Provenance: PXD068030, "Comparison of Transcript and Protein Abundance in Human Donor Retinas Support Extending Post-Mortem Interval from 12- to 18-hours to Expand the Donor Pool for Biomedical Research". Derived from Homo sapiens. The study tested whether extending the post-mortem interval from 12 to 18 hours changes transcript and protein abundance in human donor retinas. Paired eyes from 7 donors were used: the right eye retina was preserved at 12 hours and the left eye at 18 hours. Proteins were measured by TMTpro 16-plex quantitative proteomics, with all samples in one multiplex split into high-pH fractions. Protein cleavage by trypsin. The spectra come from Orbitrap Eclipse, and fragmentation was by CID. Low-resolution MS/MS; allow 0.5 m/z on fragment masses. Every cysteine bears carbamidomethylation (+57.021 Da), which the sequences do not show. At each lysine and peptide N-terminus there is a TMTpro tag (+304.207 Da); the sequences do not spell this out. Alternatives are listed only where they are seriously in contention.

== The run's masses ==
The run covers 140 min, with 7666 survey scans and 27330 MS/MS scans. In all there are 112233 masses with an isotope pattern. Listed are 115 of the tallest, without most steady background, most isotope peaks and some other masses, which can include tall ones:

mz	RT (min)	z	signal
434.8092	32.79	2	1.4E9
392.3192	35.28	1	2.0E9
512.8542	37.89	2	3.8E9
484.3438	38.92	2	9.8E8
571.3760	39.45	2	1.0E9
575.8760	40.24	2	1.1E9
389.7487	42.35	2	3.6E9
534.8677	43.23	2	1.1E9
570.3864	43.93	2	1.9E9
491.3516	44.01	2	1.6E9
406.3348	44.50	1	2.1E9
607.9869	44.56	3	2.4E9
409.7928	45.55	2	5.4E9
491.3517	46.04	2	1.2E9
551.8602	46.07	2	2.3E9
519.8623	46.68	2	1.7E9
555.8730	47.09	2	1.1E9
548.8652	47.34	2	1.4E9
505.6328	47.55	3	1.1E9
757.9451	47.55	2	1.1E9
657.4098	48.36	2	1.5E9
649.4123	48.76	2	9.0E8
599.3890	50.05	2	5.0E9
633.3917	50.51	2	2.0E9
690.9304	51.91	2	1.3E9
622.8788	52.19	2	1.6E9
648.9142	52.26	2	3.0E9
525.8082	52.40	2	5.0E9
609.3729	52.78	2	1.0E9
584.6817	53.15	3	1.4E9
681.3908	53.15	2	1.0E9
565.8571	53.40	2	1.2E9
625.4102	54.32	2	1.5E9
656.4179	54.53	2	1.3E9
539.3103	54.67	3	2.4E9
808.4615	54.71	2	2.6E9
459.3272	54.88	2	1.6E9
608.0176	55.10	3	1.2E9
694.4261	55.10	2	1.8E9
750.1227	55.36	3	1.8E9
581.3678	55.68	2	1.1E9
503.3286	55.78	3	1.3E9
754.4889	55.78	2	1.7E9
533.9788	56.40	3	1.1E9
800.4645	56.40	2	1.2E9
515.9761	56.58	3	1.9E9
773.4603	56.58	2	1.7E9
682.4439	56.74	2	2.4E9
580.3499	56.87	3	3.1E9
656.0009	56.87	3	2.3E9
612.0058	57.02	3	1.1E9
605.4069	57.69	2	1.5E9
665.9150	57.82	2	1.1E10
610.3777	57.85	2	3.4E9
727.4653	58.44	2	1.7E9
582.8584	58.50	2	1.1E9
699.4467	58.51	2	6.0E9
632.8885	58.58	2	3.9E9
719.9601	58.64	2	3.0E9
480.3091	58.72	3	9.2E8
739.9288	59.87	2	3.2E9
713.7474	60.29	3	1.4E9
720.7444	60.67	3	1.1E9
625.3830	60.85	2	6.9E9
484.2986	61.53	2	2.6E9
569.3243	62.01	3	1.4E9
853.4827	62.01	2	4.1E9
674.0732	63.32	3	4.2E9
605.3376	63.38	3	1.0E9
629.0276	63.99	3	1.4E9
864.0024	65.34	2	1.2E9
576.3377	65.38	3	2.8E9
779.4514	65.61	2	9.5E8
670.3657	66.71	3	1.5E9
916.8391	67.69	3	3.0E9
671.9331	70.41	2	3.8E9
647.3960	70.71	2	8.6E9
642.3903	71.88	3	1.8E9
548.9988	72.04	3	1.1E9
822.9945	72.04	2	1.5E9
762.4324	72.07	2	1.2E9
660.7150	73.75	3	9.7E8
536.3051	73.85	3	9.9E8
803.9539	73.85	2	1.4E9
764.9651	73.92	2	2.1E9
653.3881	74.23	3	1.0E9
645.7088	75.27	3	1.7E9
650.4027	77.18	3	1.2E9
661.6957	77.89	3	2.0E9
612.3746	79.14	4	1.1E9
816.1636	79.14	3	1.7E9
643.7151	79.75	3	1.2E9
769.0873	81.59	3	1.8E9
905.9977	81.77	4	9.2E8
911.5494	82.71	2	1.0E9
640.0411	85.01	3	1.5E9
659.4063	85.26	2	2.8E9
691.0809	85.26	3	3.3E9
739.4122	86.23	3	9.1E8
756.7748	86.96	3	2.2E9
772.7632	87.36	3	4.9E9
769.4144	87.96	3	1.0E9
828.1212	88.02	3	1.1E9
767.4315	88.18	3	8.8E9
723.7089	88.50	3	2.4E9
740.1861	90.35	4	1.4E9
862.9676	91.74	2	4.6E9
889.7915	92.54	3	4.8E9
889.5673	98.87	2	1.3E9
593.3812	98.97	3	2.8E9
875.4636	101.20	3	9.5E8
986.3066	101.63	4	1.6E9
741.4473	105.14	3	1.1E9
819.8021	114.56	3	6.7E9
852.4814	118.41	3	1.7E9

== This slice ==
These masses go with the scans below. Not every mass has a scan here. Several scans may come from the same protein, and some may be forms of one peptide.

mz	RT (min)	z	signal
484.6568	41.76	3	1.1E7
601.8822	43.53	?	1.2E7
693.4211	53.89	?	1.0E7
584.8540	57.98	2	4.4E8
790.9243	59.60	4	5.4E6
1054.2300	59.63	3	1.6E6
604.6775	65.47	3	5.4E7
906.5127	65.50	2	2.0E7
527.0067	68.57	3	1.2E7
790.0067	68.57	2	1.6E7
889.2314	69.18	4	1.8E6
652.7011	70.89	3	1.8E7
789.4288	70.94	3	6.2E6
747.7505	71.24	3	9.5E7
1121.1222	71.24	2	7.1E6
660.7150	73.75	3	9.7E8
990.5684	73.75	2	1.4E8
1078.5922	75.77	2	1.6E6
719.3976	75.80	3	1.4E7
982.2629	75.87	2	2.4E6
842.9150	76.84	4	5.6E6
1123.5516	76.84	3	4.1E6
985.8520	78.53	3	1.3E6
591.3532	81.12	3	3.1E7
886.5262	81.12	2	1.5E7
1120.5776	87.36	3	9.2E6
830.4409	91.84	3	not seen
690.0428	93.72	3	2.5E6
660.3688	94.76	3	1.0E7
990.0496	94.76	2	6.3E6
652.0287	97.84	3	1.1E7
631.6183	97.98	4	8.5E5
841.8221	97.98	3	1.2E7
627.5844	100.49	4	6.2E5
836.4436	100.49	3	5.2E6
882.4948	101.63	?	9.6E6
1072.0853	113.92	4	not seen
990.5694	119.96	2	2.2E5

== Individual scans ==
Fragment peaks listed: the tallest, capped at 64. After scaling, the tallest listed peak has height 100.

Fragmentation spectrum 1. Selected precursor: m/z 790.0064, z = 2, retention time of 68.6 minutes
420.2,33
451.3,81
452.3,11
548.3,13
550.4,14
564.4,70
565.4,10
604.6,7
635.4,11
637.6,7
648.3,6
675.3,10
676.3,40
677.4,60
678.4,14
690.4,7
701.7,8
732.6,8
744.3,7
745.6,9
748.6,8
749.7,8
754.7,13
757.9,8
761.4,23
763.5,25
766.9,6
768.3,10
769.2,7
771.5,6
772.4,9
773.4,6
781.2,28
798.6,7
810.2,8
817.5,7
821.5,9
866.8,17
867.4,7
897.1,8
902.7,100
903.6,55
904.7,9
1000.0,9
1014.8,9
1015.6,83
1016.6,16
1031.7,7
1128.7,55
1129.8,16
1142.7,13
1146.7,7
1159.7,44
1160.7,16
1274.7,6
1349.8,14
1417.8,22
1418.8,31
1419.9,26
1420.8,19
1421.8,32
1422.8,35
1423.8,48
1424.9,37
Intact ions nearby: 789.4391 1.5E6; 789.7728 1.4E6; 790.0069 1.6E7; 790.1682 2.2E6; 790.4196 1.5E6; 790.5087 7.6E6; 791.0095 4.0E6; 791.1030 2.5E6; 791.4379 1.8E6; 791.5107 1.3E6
Plausible peptides:
#1 DQQLLLLK | 99%
Interpreted peaks:
b1	420.2
y1	451.3
y1 M+1	452.3
b2	548.3
y2	564.4
y2 M+1	565.4
a3	648.3
b3	676.3
y3	677.4
y3 M+1	678.4
a4	761.4
b4-18	771.5
b4-17	772.4
precursor-18^2	781.2
y5	903.6
y5 M+1	904.7
y6-17	1014.8
b6	1015.6
b6 M+1	1016.6
y6	1031.7
b7	1128.7
b7 M+1	1129.8
y7-17	1142.7
y7	1159.7
y7 M+1	1160.7

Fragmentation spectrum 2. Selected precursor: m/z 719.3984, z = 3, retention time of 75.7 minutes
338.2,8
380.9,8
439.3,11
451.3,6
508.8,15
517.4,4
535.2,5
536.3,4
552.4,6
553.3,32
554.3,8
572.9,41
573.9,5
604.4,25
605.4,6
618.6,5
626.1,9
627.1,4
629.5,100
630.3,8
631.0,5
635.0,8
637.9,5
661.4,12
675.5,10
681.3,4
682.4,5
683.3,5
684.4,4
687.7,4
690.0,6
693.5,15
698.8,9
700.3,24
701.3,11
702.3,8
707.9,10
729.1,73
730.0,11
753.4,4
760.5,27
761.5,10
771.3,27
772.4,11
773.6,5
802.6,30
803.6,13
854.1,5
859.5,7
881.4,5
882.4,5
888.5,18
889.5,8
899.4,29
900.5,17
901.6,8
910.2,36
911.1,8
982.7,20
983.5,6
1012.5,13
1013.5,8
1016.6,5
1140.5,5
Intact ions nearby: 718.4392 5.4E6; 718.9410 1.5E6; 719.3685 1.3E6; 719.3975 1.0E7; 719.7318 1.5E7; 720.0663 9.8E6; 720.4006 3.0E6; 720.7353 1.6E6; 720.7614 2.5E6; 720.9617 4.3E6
Plausible peptides:
#1 SLVGVQQQLQAFNTYR | 99%
Interpreted peaks:
y2	338.2
y3	439.3
y4-18	535.2
y4	553.3
y4 M+1	554.3
b8^2	572.9
b3	604.4
b3 M+1	605.4
b9^2	629.5
y10^2	635.0
b4	661.4
y5-18	682.4
y5-17	683.3
y11-18^2	690.0
b10^2	693.5
y11^2	698.8
y5	700.3
y5 M+1	701.3
b11^2	729.1
y6-18	753.4
b5	760.5
b5 M+1	761.5
y6	771.3
y6 M+1	772.4
b12^2	802.6
b13^2	859.5
y7-18	881.4
b6	888.5
b6 M+1	889.5
y7	899.4
y7 M+1	900.5
b14^2	910.2
b15-18^2	982.7
y8	1012.5
y8 M+1	1013.5
b7	1016.6
y9	1140.5

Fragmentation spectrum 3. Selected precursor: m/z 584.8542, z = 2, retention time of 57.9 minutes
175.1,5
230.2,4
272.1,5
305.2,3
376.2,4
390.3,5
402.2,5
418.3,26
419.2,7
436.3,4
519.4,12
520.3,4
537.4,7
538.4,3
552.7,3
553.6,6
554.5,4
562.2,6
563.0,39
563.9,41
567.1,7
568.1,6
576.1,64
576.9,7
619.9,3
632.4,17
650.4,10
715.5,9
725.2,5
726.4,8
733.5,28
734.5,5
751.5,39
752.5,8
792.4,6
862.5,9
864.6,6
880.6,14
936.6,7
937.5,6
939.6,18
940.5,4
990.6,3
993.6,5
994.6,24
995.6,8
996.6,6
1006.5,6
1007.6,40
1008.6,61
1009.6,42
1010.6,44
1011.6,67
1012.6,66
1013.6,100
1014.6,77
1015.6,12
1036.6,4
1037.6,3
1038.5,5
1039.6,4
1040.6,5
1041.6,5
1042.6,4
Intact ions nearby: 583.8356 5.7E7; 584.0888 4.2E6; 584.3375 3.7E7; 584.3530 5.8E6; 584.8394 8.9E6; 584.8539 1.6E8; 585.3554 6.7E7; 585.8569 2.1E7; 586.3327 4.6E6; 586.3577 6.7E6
Plausible peptides:
#1 LTLTFNR | 99%
Interpreted peaks:
y1	175.1
y2-17	272.1
y6^2	376.2
a1	390.3
b1	418.3
y3	436.3
b2	519.4
y4	537.4
y4 M+1	538.4
precursor-18^2	576.1
b3	632.4
y5	650.4
b4-18	715.5
b4	733.5
b4 M+1	734.5
y6	751.5
y6 M+1	752.5
b5-18	862.5
b5	880.6
b6	994.6
b6 M+1	995.6

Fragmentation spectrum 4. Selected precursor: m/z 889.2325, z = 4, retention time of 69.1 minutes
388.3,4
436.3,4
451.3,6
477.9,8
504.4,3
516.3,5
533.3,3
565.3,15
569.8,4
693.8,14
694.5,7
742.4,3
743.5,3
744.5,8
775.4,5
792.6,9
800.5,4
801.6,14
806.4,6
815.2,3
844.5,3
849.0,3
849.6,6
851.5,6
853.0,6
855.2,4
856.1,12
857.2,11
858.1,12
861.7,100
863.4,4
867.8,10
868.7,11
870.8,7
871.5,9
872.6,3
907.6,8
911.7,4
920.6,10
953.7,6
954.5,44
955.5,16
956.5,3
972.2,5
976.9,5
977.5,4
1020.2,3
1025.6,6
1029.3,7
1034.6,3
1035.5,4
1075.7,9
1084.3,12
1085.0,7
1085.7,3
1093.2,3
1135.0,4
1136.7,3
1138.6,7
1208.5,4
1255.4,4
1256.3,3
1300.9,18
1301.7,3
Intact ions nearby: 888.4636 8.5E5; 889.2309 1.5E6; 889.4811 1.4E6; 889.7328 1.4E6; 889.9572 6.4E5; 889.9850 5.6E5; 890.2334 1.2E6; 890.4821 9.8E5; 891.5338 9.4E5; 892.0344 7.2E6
Plausible peptides:
#1 VEPMTYLGSSQNEVLNTKPDYQK | 99%
Interpreted peaks:
y1	451.3
y5^2	477.9
b2	533.3
y6^2	693.8
y3	742.4
y8^2	801.6
y9^2	858.1
b13-18^2	861.7
b14^2	920.6
y5	954.5
y5 M+1	955.5
y11^2	972.2
b17-18^2	1075.7
y13-18^2 or b17^2	1084.3
y13^2	1093.2
y14^2	1136.7
b7	1138.6
b18^2	1300.9

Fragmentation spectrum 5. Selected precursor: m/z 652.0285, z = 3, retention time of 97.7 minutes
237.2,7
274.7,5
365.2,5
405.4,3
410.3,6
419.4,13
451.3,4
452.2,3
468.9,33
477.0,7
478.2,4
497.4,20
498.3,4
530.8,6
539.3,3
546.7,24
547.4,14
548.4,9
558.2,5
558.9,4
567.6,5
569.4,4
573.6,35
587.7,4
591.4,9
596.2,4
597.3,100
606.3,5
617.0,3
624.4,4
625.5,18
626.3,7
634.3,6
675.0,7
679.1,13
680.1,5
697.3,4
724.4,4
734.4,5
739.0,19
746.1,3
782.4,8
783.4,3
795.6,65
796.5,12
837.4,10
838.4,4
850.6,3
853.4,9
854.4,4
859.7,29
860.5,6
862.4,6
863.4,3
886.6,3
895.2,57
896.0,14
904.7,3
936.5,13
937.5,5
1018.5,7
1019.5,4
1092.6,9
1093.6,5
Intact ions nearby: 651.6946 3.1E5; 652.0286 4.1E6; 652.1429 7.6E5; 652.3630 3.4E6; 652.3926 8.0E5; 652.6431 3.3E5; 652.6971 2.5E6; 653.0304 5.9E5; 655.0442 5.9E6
Plausible peptides:
#1 FANSLVGVQQQLQAF | 90%
Interpreted peaks:
y2	237.2
y3	365.2
b5^2	419.4
b6^2	468.9
y4	478.2
b7^2	497.4
b8^2	546.7
y5	606.3
b4	724.4
y6	734.4
b11^2	739.0
b12^2	795.6
b5	837.4
b5 M+1	838.4
b13^2	859.7
y7	862.4
y7 M+1	863.4
b14^2	895.2
b6	936.5
b6 M+1	937.5
y9	1018.5
y9 M+1	1019.5
b8	1092.6
b8 M+1	1093.6

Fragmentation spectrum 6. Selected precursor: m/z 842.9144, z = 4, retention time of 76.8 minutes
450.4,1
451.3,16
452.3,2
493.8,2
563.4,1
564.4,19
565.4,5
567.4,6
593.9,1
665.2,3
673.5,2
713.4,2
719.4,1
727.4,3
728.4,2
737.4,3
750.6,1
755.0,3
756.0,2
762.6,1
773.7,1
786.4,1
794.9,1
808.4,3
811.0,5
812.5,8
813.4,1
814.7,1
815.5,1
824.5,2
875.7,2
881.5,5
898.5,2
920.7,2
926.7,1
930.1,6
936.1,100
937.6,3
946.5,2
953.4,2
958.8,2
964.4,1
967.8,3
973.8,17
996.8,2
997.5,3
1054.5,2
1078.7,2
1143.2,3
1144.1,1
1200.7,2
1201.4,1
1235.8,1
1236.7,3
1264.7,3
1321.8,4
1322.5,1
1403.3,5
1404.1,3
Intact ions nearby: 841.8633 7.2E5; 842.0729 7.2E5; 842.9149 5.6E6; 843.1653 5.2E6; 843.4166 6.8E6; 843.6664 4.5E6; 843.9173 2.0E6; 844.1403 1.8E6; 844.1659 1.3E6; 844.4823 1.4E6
Plausible peptides:
#1 AHLSICFPDYDGPNTYEDAGNYIK | 99%
Interpreted peaks:
y1	451.3
y1 M+1	452.3
y2	564.4
y2 M+1	565.4
b7^2	567.4
b9^2	673.5
y3	727.4
y3 M+1	728.4
b10^2	755.0
b11^2	812.5
y5-17	881.5
b22^3	936.1
b14-18^2	937.6
b14^2	946.5
b16^2	1078.7
b17^2	1143.2
b20^2	1264.7
b21^2	1321.8
b22^2	1403.3

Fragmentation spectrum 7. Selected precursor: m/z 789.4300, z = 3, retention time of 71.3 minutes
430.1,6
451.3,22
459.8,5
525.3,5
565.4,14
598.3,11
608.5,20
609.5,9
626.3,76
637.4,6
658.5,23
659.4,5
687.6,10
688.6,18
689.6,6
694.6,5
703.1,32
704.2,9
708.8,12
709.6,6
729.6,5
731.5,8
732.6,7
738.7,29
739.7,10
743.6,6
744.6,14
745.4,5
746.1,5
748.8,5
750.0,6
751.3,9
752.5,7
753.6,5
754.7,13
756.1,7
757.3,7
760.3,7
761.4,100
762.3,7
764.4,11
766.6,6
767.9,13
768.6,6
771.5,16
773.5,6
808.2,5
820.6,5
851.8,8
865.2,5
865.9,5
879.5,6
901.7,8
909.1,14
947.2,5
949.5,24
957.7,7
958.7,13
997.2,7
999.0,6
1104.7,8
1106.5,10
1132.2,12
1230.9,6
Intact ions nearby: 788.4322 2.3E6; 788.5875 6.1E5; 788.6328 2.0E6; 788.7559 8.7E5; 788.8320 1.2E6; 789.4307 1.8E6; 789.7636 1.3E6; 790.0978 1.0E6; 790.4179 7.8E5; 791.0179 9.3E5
Plausible peptides:
#1 HFN[Deamidated]ALGGWGELQNSVK | 80%
Interpreted peaks:
y1	451.3
y3	637.4
b10^2	687.6
b11^2	744.6
y4	751.3
y5	879.5
b14^2	909.1
b15-18^2	949.5
b15^2	958.7

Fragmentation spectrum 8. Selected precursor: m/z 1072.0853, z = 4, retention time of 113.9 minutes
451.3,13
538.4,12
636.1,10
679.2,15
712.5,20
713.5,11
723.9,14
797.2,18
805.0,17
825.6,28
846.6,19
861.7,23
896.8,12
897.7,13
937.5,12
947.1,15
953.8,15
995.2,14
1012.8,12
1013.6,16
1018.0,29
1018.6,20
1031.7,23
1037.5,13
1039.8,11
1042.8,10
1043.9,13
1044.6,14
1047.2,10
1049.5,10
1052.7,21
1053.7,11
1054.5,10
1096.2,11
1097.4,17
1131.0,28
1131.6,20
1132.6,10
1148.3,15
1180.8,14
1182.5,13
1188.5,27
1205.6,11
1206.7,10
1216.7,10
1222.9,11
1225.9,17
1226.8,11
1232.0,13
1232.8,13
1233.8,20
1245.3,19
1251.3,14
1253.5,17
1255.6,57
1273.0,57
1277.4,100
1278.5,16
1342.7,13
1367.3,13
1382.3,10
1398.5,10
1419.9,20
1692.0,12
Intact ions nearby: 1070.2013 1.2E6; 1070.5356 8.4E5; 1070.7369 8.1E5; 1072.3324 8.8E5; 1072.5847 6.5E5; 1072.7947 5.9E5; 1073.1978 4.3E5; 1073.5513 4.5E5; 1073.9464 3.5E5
Plausible peptides:
#1 KPPTFGDASVIALELLNSGYEFDEGSIIFNK at M+1 | 45%
#2 KPPTFGDASVIALELLN[Deamidated]SGYEFDEGSIIFNK | 30%
Deamidation and a 13C precursor both add about 1 Da.
Interpreted peaks for the first candidate:
y1	451.3
y3	712.5
y3 M+1	713.5
b10^2	805.0
y4	825.6
b11^2	861.7
b13^2	953.8
y15^2	1012.8
b16^2	1131.6
b17^2	1188.5
b18-18^2	1222.9
b18^2	1232.0
b19-18^2	1251.3

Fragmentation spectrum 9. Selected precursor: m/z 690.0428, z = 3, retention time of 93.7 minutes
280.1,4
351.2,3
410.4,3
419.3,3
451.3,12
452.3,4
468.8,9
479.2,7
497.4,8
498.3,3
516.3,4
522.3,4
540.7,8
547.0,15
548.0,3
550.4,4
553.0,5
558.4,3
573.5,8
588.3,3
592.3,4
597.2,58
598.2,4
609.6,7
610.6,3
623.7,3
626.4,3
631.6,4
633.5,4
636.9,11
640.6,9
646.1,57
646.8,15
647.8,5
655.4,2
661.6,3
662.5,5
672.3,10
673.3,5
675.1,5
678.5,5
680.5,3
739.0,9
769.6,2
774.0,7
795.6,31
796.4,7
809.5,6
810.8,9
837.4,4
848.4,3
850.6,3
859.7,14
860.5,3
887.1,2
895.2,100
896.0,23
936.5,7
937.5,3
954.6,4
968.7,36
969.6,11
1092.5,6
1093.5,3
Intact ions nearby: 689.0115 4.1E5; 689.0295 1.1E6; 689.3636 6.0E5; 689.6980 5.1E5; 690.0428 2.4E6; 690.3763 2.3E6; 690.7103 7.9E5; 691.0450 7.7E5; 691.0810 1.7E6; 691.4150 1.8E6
Against scan 5, the neutral mass is about 114.04 Da heavier. The peaks in common include scan 5's b6, b6^2, b8, b8^2, b11^2, b12^2, b13^2 and b14^2. Moved by the same mass: scan 5's y2 to 351.2 (y3 here), y3 to 479.2 (y4 here), y4 to 592.3 (y5 here), y6 to 848.4 (y7 here).
Plausible peptides:
#1 FANSLVGVQQQLQAFN | 90%
Interpreted peaks:
y2	280.1
y3	351.2
b6^2	468.8
y4	479.2
b8^2	547.0
y5	592.3
b11^2	739.0
b12^2	795.6
b5	837.4
y7	848.4
b13^2	859.7
b14^2	895.2
b6	936.5
b6 M+1	937.5
b15^2	968.7
b8	1092.5
b8 M+1	1093.5

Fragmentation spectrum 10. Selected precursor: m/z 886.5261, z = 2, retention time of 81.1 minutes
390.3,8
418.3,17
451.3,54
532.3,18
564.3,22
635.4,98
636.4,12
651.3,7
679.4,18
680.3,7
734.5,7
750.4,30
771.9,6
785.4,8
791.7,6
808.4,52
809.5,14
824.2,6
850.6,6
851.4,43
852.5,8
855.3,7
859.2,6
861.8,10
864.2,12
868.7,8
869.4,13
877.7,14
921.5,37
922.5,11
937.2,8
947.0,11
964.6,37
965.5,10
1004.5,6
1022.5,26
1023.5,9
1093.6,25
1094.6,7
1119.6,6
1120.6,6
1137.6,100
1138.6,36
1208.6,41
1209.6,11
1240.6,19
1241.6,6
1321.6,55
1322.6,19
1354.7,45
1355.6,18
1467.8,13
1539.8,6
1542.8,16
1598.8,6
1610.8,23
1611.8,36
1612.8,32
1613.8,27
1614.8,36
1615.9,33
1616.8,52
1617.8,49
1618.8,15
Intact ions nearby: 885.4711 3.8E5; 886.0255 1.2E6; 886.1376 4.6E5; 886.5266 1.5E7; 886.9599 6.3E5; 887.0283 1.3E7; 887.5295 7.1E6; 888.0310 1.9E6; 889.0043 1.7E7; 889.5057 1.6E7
Plausible peptides:
#1 LNFELTDALK | 99%
Interpreted peaks:
a1	390.3
b1	418.3
y1	451.3
b2	532.3
y2	564.3
y3	635.4
y3 M+1	636.4
a3	651.3
b3	679.4
b3 M+1	680.3
y4	750.4
b4	808.4
b4 M+1	809.5
y5	851.4
y5 M+1	852.5
precursor-18^2	877.7
b5	921.5
b5 M+1	922.5
y6	964.6
y6 M+1	965.5
b6-18	1004.5
b6	1022.5
b6 M+1	1023.5
y7	1093.6
y7 M+1	1094.6
b7-18	1119.6
b7	1137.6
b7 M+1	1138.6
b8	1208.6
b8 M+1	1209.6
y8	1240.6
y8 M+1	1241.6
b9	1321.6
b9 M+1	1322.6
y9	1354.7
y9 M+1	1355.6

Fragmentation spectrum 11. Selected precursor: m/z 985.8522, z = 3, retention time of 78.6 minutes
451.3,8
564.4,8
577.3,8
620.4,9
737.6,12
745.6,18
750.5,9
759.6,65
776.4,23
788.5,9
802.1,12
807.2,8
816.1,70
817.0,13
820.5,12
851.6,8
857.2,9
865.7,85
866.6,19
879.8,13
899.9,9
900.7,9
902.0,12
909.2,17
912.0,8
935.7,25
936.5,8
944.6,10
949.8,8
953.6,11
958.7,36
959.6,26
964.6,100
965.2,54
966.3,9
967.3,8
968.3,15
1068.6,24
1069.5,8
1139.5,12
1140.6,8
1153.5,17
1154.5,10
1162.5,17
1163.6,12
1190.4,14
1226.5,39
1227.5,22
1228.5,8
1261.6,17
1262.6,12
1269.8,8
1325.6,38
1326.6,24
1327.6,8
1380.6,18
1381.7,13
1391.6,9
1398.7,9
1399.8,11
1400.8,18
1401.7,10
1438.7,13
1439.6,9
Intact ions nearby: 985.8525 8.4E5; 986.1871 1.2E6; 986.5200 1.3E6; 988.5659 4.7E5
Plausible peptides:
#1 LTTPTYGDLNHLVSATM[Oxidation]SGVTTSLR | 99%
Interpreted peaks:
y5	577.3
b3	620.4
b11^2	759.6
y15^2	788.5
b12^2	816.1
y8	820.5
b13^2	865.7
b14-18^2	899.9
y17^2	902.0
b14^2	909.2
b15-18^2	935.7
b15^2	944.6
b17^2 or y10	1068.6
y11	1139.5
b8	1153.5
b8 M+1	1154.5
b20^2	1190.4
y12	1226.5
y12 M+1	1227.5
y24^2	1269.8
y13	1325.6
y13 M+1	1326.6
b10	1380.6
b10 M+1	1381.7
b24^2	1391.6
y14	1438.7
y14 M+1	1439.6

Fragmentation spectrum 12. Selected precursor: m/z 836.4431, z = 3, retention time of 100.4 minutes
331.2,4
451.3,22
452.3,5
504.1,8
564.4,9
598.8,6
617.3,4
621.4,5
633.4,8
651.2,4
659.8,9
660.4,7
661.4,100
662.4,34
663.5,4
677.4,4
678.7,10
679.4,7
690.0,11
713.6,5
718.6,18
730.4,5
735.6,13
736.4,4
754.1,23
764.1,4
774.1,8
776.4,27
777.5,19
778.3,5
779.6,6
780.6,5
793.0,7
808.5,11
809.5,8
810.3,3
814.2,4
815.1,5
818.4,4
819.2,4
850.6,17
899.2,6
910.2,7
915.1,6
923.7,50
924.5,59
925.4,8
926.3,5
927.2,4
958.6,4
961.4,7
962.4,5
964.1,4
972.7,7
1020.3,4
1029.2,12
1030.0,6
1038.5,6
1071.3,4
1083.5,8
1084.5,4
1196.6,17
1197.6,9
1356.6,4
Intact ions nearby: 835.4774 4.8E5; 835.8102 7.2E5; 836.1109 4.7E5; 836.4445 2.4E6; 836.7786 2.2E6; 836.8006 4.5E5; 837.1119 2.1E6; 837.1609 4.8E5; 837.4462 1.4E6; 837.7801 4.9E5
Plausible peptides:
#1 VDSAVFCLCLDDFPIK | 99%
Interpreted peaks:
y3^2	331.2
y1	451.3
y1 M+1	452.3
y2	564.4
b8^2	598.8
y3	661.4
y3 M+1	662.4
b4	677.4
b9^2	678.7
b10^2	735.6
b5	776.4
y4	808.5
b12^2	850.6
b13^2 or y5	923.7
b14^2	972.7
b15^2	1029.2
y6	1038.5
b7	1083.5
b7 M+1	1084.5
b8	1196.6
b8 M+1	1197.6
b9	1356.6

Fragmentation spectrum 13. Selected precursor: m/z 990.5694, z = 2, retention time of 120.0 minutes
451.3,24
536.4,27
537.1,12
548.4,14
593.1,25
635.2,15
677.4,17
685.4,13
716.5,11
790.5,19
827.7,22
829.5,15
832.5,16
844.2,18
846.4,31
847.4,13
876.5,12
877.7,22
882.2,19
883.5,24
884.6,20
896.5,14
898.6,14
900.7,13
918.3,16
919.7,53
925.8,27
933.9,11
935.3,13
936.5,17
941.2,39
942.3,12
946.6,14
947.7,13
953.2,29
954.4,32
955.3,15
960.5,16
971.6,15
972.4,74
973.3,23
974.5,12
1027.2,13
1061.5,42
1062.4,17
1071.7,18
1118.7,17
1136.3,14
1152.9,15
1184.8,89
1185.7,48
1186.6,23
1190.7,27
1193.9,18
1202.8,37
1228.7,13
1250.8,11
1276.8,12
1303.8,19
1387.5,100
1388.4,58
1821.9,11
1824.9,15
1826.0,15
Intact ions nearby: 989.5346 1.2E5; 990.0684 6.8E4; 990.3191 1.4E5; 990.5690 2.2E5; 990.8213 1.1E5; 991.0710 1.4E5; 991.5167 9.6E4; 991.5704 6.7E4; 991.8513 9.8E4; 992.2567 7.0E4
Plausible peptides:
#1 TTGIIETQFSFK | 90%
Interpreted peaks:
y1	451.3
a3	536.4
b4	677.4
y3	685.4
b5	790.5
y4	832.5
b6	919.7
y5	960.5
y6	1061.5
y6 M+1	1062.4
y7	1190.7
y8	1303.8

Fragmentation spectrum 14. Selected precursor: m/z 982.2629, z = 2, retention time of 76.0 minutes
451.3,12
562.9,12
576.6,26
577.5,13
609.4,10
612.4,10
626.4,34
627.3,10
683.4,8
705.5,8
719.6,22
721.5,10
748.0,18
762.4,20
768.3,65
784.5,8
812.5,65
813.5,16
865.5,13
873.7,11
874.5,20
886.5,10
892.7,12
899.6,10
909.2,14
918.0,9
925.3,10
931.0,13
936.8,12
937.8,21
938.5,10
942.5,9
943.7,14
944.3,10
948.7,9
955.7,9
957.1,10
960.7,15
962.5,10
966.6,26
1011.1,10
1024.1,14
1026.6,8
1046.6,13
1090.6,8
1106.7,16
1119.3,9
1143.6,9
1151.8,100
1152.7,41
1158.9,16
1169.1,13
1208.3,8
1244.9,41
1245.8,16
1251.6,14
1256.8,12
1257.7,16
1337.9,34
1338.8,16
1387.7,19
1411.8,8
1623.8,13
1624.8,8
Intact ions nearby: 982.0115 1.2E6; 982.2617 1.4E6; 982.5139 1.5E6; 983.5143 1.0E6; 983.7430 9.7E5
Plausible peptides: unassigned

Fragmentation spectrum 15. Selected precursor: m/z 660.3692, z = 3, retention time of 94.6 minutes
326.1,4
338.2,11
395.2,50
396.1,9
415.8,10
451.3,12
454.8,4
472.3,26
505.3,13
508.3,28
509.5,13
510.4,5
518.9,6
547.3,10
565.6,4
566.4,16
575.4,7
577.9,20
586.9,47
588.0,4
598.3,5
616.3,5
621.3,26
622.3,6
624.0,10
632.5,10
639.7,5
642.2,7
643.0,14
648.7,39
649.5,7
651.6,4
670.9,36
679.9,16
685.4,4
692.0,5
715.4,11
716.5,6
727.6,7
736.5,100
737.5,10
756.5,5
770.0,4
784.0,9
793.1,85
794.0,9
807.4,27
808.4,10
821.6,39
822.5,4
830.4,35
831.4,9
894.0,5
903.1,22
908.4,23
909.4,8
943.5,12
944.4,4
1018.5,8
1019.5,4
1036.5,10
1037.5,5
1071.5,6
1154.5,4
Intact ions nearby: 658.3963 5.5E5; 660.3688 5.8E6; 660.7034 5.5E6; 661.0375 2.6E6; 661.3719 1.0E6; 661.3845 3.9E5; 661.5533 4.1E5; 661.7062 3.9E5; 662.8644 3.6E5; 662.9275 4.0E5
Plausible peptides:
#1 AEPIDIQTWILGYR | 99%
Interpreted peaks:
y2	338.2
y3	395.2
y3 M+1	396.1
b5^2	415.8
y7^2	454.8
b6^2	472.3
b2	505.3
y4	508.3
y8^2	518.9
y9-18^2	566.4
y9^2	575.4
b8-18^2	577.9
b8^2	586.9
y5	621.3
y5 M+1	622.3
y10-18^2	624.0
b9-18^2	670.9
b9^2	679.9
b4	715.4
b4 M+1	716.5
b10-18^2	727.6
b10^2	736.5
b11-18^2	784.0
b11^2	793.1
y6	807.4
y6 M+1	808.4
b12^2	821.6
b5	830.4
b5 M+1	831.4
b13-18^2	894.0
b13^2	903.1
y7	908.4
y7 M+1	909.4
b6	943.5
b6 M+1	944.4
y8-18	1018.5
y8	1036.5
y8 M+1	1037.5
b7	1071.5

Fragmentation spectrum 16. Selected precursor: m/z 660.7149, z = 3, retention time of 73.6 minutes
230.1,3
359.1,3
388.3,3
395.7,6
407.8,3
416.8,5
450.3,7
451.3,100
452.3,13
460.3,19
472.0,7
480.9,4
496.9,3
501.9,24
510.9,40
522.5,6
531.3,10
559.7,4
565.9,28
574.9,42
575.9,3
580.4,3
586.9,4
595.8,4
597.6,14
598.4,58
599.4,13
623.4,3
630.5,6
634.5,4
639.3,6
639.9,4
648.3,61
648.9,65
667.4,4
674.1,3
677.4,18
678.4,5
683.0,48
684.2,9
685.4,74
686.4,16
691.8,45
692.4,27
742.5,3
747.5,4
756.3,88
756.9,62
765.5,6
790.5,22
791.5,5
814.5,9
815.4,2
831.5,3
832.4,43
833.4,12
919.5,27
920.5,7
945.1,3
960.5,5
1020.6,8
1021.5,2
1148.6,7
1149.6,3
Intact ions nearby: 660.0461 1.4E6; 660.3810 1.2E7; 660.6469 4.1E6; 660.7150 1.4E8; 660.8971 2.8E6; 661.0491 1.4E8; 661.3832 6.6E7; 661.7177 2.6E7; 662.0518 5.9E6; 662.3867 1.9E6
The same neutral mass as scan 13, at another charge, but 46 min earlier. Shared peaks include scan 13's b4, b5, b6, y1, y3, y4 and y5.
Plausible peptides:
#1 TTGIIETQFSFK | 99%
Interpreted peaks:
y4^2	416.8
y1	451.3
y1 M+1	452.3
b6^2	460.3
y5^2	480.9
b7-18^2	501.9
b7^2	510.9
y6^2	531.3
b8-18^2	565.9
b8^2	574.9
y2-18	580.4
y7^2	595.8
y2	598.4
y2 M+1	599.4
b9^2	648.3
y3-18	667.4
b4	677.4
b4 M+1	678.4
b10-18^2	683.0
y3	685.4
y3 M+1	686.4
b10^2	691.8
b11-18^2	756.3
b11^2	765.5
b5	790.5
b5 M+1	791.5
y4-18	814.5
y4	832.4
y4 M+1	833.4
b6	919.5
b6 M+1	920.5
y5	960.5
b7	1020.6
b7 M+1	1021.5
b8	1148.6
b8 M+1	1149.6

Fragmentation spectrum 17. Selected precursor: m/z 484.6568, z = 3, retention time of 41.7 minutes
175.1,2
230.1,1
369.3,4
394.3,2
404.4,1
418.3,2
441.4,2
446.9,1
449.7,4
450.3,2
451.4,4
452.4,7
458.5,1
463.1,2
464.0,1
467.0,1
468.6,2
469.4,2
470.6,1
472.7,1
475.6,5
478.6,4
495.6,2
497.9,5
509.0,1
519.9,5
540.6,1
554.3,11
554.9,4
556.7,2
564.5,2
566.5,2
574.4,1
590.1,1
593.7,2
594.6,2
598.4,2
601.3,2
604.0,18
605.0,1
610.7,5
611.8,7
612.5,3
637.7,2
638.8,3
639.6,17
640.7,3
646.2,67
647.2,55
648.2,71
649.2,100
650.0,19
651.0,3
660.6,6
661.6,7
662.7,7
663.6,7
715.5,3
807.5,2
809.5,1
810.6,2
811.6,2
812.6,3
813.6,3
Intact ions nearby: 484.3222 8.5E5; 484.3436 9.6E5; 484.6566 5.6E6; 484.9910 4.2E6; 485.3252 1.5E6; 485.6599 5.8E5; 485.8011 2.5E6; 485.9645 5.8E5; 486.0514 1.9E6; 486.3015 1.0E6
Plausible peptides:
#1 KGSLLVAR | 90%
Interpreted peaks:
y1	175.1
b4^2	497.9
b5^2 or y5-17	554.3
b6^2	604.0
b7^2	639.6
y7	715.5

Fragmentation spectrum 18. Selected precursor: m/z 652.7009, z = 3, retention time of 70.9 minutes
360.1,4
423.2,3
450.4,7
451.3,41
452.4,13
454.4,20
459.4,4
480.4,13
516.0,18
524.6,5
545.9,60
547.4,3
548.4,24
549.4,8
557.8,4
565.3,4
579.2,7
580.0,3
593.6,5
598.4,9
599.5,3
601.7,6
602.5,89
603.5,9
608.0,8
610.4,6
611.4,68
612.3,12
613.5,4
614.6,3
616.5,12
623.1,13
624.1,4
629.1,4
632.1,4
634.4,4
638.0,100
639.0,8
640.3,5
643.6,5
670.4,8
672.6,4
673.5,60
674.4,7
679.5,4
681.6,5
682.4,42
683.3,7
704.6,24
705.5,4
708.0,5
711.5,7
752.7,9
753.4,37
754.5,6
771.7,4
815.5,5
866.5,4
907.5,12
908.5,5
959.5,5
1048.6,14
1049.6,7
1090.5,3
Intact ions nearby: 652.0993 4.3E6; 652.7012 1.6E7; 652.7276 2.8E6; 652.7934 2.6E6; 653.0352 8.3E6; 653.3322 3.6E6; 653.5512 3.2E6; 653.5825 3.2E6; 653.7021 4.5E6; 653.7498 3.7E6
Plausible peptides:
#1 IAGADINMLAACK | 99%
Interpreted peaks:
y1	451.3
y1 M+1	452.4
b7^2	480.4
b8^2	545.9
b9^2	602.5
y2	611.4
y2 M+1	612.3
b10^2	638.0
y9^2	670.4
b11^2	673.5
y3	682.4
y3 M+1	683.3
y4	753.4
y4 M+1	754.5
y5	866.5
b7	959.5
b8	1090.5

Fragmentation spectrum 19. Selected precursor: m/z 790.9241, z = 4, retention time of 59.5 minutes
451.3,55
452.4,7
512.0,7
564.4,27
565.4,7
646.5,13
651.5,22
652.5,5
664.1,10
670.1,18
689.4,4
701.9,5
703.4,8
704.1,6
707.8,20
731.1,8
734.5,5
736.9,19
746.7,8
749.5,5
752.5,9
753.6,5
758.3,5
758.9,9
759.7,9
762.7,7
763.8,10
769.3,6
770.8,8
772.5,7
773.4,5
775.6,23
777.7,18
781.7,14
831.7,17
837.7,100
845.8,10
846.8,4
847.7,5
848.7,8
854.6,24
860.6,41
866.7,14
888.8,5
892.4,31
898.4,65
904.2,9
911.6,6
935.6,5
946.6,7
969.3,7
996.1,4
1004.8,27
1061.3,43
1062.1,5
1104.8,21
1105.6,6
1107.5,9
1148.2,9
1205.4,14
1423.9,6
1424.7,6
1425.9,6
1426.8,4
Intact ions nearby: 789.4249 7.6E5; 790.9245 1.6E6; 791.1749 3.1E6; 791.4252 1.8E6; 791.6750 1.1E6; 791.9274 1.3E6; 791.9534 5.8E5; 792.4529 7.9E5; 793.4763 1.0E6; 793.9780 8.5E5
Plausible peptides:
#1 VLFRPSDTANSSNQDALSSNTSLK | 99%
Interpreted peaks:
y1	451.3
y1 M+1	452.4
y2	564.4
y2 M+1	565.4
b3-18 or b9^2	646.5
y3	651.5
y3 M+1	652.5
b10^2	703.4
y4	752.5
y4 M+1	753.6
b13^2	847.7
y5	866.7
b14^2	911.6
b15^2	969.3
b6 or b16^2	1004.8
b17^2	1061.3
b18^2	1104.8
b19^2	1148.2
b20^2	1205.4

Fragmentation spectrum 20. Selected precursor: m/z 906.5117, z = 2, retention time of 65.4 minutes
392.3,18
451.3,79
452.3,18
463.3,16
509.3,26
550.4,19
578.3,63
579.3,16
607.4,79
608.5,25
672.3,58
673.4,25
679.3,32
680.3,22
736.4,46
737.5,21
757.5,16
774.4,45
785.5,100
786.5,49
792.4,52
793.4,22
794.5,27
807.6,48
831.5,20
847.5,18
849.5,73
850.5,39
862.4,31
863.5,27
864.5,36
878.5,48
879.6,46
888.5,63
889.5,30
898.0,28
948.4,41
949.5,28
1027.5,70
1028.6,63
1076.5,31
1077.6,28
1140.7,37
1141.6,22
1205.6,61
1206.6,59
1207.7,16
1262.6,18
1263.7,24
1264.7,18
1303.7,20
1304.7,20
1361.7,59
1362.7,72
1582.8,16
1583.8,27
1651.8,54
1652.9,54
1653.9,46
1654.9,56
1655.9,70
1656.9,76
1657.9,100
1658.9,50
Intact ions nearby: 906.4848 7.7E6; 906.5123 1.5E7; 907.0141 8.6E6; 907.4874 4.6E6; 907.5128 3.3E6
Plausible peptides:
#1 GFYIYQEGVK | 99%
Interpreted peaks:
y1	451.3
y1 M+1	452.3
b2	509.3
y2	550.4
y3	607.4
y3 M+1	608.5
b3	672.3
b3 M+1	673.4
y4	736.4
y4 M+1	737.5
a4	757.5
b4	785.5
b4 M+1	786.5
y5-17	847.5
y5	864.5
b5	948.4
b5 M+1	949.5
y6	1027.5
b6	1076.5
y7	1140.7
y7 M+1	1141.6
b7	1205.6
b8	1262.6
y8	1303.7
y8 M+1	1304.7
b9	1361.7

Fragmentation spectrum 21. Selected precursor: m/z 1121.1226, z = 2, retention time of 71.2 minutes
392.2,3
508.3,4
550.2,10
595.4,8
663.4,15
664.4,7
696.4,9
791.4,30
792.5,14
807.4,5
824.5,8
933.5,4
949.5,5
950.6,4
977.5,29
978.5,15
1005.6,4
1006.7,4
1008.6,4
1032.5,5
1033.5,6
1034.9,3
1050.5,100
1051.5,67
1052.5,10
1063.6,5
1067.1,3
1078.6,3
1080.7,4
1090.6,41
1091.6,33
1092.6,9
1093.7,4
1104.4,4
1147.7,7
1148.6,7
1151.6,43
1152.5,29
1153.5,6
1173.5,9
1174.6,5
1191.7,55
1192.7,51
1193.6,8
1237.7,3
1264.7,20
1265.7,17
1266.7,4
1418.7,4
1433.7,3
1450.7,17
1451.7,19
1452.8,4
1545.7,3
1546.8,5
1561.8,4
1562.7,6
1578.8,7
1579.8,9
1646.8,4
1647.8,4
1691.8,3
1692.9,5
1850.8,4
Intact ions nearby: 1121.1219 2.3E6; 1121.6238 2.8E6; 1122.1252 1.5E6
Plausible peptides:
#1 SSALQWLTPEQTSGK | 99%
Interpreted peaks:
b1	392.2
y2	508.3
b3	550.2
y3	595.4
b4	663.4
b4 M+1	664.4
y4	696.4
b5	791.4
b5 M+1	792.5
y5-17	807.4
y5	824.5
a6	949.5
b6	977.5
b6 M+1	978.5
y7-18	1032.5
y7-17	1033.5
y7	1050.5
y7 M+1	1051.5
b7	1090.6
b7 M+1	1091.6
y8	1151.6
y8 M+1	1152.5
b8-18	1173.5
b8	1191.7
b8 M+1	1192.7
y9	1264.7
y9 M+1	1265.7
y10-17	1433.7
y10	1450.7
y10 M+1	1451.7
b11	1545.7
y11-17	1561.8
y11	1578.8
b12	1646.8
b12 M+1	1647.8
y12	1691.8

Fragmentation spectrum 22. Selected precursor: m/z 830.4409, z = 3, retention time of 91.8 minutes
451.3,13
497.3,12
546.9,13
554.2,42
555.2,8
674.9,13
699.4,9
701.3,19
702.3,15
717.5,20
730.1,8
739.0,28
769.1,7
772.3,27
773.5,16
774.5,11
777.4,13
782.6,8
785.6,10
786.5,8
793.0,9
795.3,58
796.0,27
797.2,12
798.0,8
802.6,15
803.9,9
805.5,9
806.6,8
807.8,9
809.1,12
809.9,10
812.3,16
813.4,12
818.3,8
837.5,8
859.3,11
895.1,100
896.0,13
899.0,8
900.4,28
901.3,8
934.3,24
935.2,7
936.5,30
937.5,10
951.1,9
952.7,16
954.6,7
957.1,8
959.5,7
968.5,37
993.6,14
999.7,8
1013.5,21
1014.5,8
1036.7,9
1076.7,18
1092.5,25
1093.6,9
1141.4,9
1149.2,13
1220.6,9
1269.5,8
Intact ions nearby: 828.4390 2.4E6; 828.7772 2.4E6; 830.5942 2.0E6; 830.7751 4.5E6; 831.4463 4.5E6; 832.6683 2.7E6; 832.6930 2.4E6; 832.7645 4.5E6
Relative to scan 2, this peptide measures about 333.13 Da heavier. Moved by the same mass, divided by the ion's charge: that scan's b8^2 to 739.0 (b11^2 here), b14^2 to 1076.7 (b17^2 here), y3 to 772.3 (y6 here).
Plausible peptides:
#1 FANSLVGVQQQLQAFN[Deamidated]TYR | 90%
Interpreted peaks:
y4	554.2
y4 M+1	555.2
b10^2	674.9
y11^2	699.4
y5	701.3
b11^2	739.0
y6	772.3
y6 M+1	773.5
y13^2	777.4
b12^2	795.3
b5	837.5
b14^2	895.1
y7	900.4
y7 M+1	901.3
b6	936.5
b6 M+1	937.5
b15-18^2	959.5
b15^2	968.5
b7	993.6
y8	1013.5
y8 M+1	1014.5
b17^2	1076.7
b8	1092.5
b8 M+1	1093.6
y9	1141.4
b18-18^2	1149.2
b9	1220.6
y10	1269.5

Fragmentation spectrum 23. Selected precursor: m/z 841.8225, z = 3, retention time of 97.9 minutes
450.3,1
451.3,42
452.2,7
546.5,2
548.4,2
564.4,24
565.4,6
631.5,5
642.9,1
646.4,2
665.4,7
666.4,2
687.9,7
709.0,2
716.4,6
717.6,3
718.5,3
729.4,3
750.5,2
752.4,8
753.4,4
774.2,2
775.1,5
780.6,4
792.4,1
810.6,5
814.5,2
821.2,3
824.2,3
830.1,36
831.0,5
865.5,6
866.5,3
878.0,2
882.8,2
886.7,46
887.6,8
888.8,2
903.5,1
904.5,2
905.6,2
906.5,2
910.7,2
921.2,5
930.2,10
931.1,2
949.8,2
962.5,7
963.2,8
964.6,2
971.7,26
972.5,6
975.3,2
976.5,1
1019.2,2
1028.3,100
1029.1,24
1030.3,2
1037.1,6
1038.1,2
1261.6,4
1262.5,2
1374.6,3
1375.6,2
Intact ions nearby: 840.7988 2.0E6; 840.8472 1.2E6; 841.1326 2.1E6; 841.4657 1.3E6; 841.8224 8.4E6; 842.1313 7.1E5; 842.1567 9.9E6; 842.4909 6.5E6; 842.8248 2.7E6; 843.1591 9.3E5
Plausible peptides:
#1 EVLTGNDEVIGQVLSTLK | 99%
Interpreted peaks:
y1	451.3
y1 M+1	452.2
y2	564.4
y2 M+1	565.4
b3	646.4
y3	665.4
y3 M+1	666.4
b10^2	687.9
b11^2	716.4
b4-18	729.4
y4	752.4
y4 M+1	753.4
b12^2	780.6
b13^2	830.1
y5	865.5
y5 M+1	866.5
b14^2	886.7
b15^2	930.2
b16-18^2	971.7
b17-18^2	1028.3
b9	1261.6
b9 M+1	1262.5
b10	1374.6
b10 M+1	1375.6

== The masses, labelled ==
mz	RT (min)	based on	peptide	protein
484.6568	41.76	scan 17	KGSLLVAR	ATP6AP1
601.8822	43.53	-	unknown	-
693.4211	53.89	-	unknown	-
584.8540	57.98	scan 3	LTLTFNR	ATP5F1C
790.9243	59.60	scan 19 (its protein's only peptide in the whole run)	VLFRPSDTANSSNQDALSSNTSLK	MMGT1 (rests on one peptide)
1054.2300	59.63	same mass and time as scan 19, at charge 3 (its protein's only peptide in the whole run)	VLFRPSDTANSSNQDALSSNTSLK	MMGT1 (rests on one peptide)
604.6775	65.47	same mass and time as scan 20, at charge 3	GFYIYQEGVK	HADHA
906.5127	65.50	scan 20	GFYIYQEGVK	HADHA
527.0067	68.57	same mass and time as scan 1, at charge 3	DQQLLLLK	LPGAT1
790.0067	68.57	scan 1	DQQLLLLK	LPGAT1
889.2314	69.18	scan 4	VEPMTYLGSSQNEVLNTKPDYQK	DSN1
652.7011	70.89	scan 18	IAGADINMLAACK	HADHA
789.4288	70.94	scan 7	HFN[Deamidated]ALGGWGELQNSVK (uncertain)	LTA4H, if the peptide is right
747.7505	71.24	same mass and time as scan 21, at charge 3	SSALQWLTPEQTSGK	LTA4H
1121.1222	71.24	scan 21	SSALQWLTPEQTSGK	LTA4H
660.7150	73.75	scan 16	TTGIIETQFSFK	GNAT1 (or a close relative)
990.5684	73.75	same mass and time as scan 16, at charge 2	TTGIIETQFSFK	GNAT1 (or a close relative)
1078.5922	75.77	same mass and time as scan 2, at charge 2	SLVGVQQQLQAFNTYR	SPTBN1
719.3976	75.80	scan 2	SLVGVQQQLQAFNTYR	SPTBN1
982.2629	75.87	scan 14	unknown	-
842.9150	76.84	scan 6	AHLSICFPDYDGPNTYEDAGNYIK	GNAT1
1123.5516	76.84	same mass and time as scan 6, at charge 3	AHLSICFPDYDGPNTYEDAGNYIK	GNAT1
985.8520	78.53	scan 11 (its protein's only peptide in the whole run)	LTTPTYGDLNHLVSATM[Oxidation]SGVTTSLR	TUBB6 (rests on one peptide)
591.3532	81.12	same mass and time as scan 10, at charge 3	LNFELTDALK	CPT2
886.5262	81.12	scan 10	LNFELTDALK	CPT2
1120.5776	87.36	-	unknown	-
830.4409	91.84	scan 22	FANSLVGVQQQLQAFN[Deamidated]TYR	SPTBN1
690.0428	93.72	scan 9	FANSLVGVQQQLQAFN	SPTBN1
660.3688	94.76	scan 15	AEPIDIQTWILGYR	LPGAT1
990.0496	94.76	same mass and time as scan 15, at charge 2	AEPIDIQTWILGYR	LPGAT1
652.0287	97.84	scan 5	FANSLVGVQQQLQAF	SPTBN1
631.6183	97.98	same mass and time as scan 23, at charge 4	EVLTGNDEVIGQVLSTLK	ATP6AP1
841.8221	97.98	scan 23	EVLTGNDEVIGQVLSTLK	ATP6AP1
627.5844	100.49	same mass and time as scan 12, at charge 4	VDSAVFCLCLDDFPIK	CPT2
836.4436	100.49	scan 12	VDSAVFCLCLDDFPIK	CPT2
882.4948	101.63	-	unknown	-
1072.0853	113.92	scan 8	KPPTFGDASVIALELLNSGYEFDEGSIIFNK at M+1 (only a guess)	ATP5F1C, if the peptide is right
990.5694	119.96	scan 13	TTGIIETQFSFK	GNAT1 (or a close relative)

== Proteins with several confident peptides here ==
- Scans 1 and 15: 2 peptides of Acyl-CoA:lysophosphatidylglycerol acyltransferase 1 (LPGAT1, Q92604). These scans cover residues 157-164 and 262-275 of its 370 residues.
- Scans 2, 5, 9 and 22: 4 peptides of Spectrin beta chain, non-erythrocytic 1 (SPTBN1, Q01082). These scans cover residues 330-348 of its 2364 residues.
- Scans 6, 13 and 16: 2 peptides of Guanine nucleotide-binding protein G(t) subunit alpha-1 (GNAT1, P11488). These scans cover residues 177-188 and 277-300 of its 350 residues. 1 of the peptides could also come from a close relative.
- Scans 10 and 12: 2 peptides of Carnitine O-palmitoyltransferase 2, mitochondrial (CPT2, P23786). These scans cover residues 318-333 and 415-424 of its 658 residues.
- Scans 17 and 23: 2 peptides of V-type proton ATPase subunit S1 (ATP6AP1, Q15904). These scans cover residues 194-211 and 380-387 of its 470 residues.
- Scans 18 and 20: 2 peptides of Trifunctional enzyme subunit alpha, mitochondrial (HADHA, P40939). These scans cover residues 99-111 and 635-644 of its 763 residues.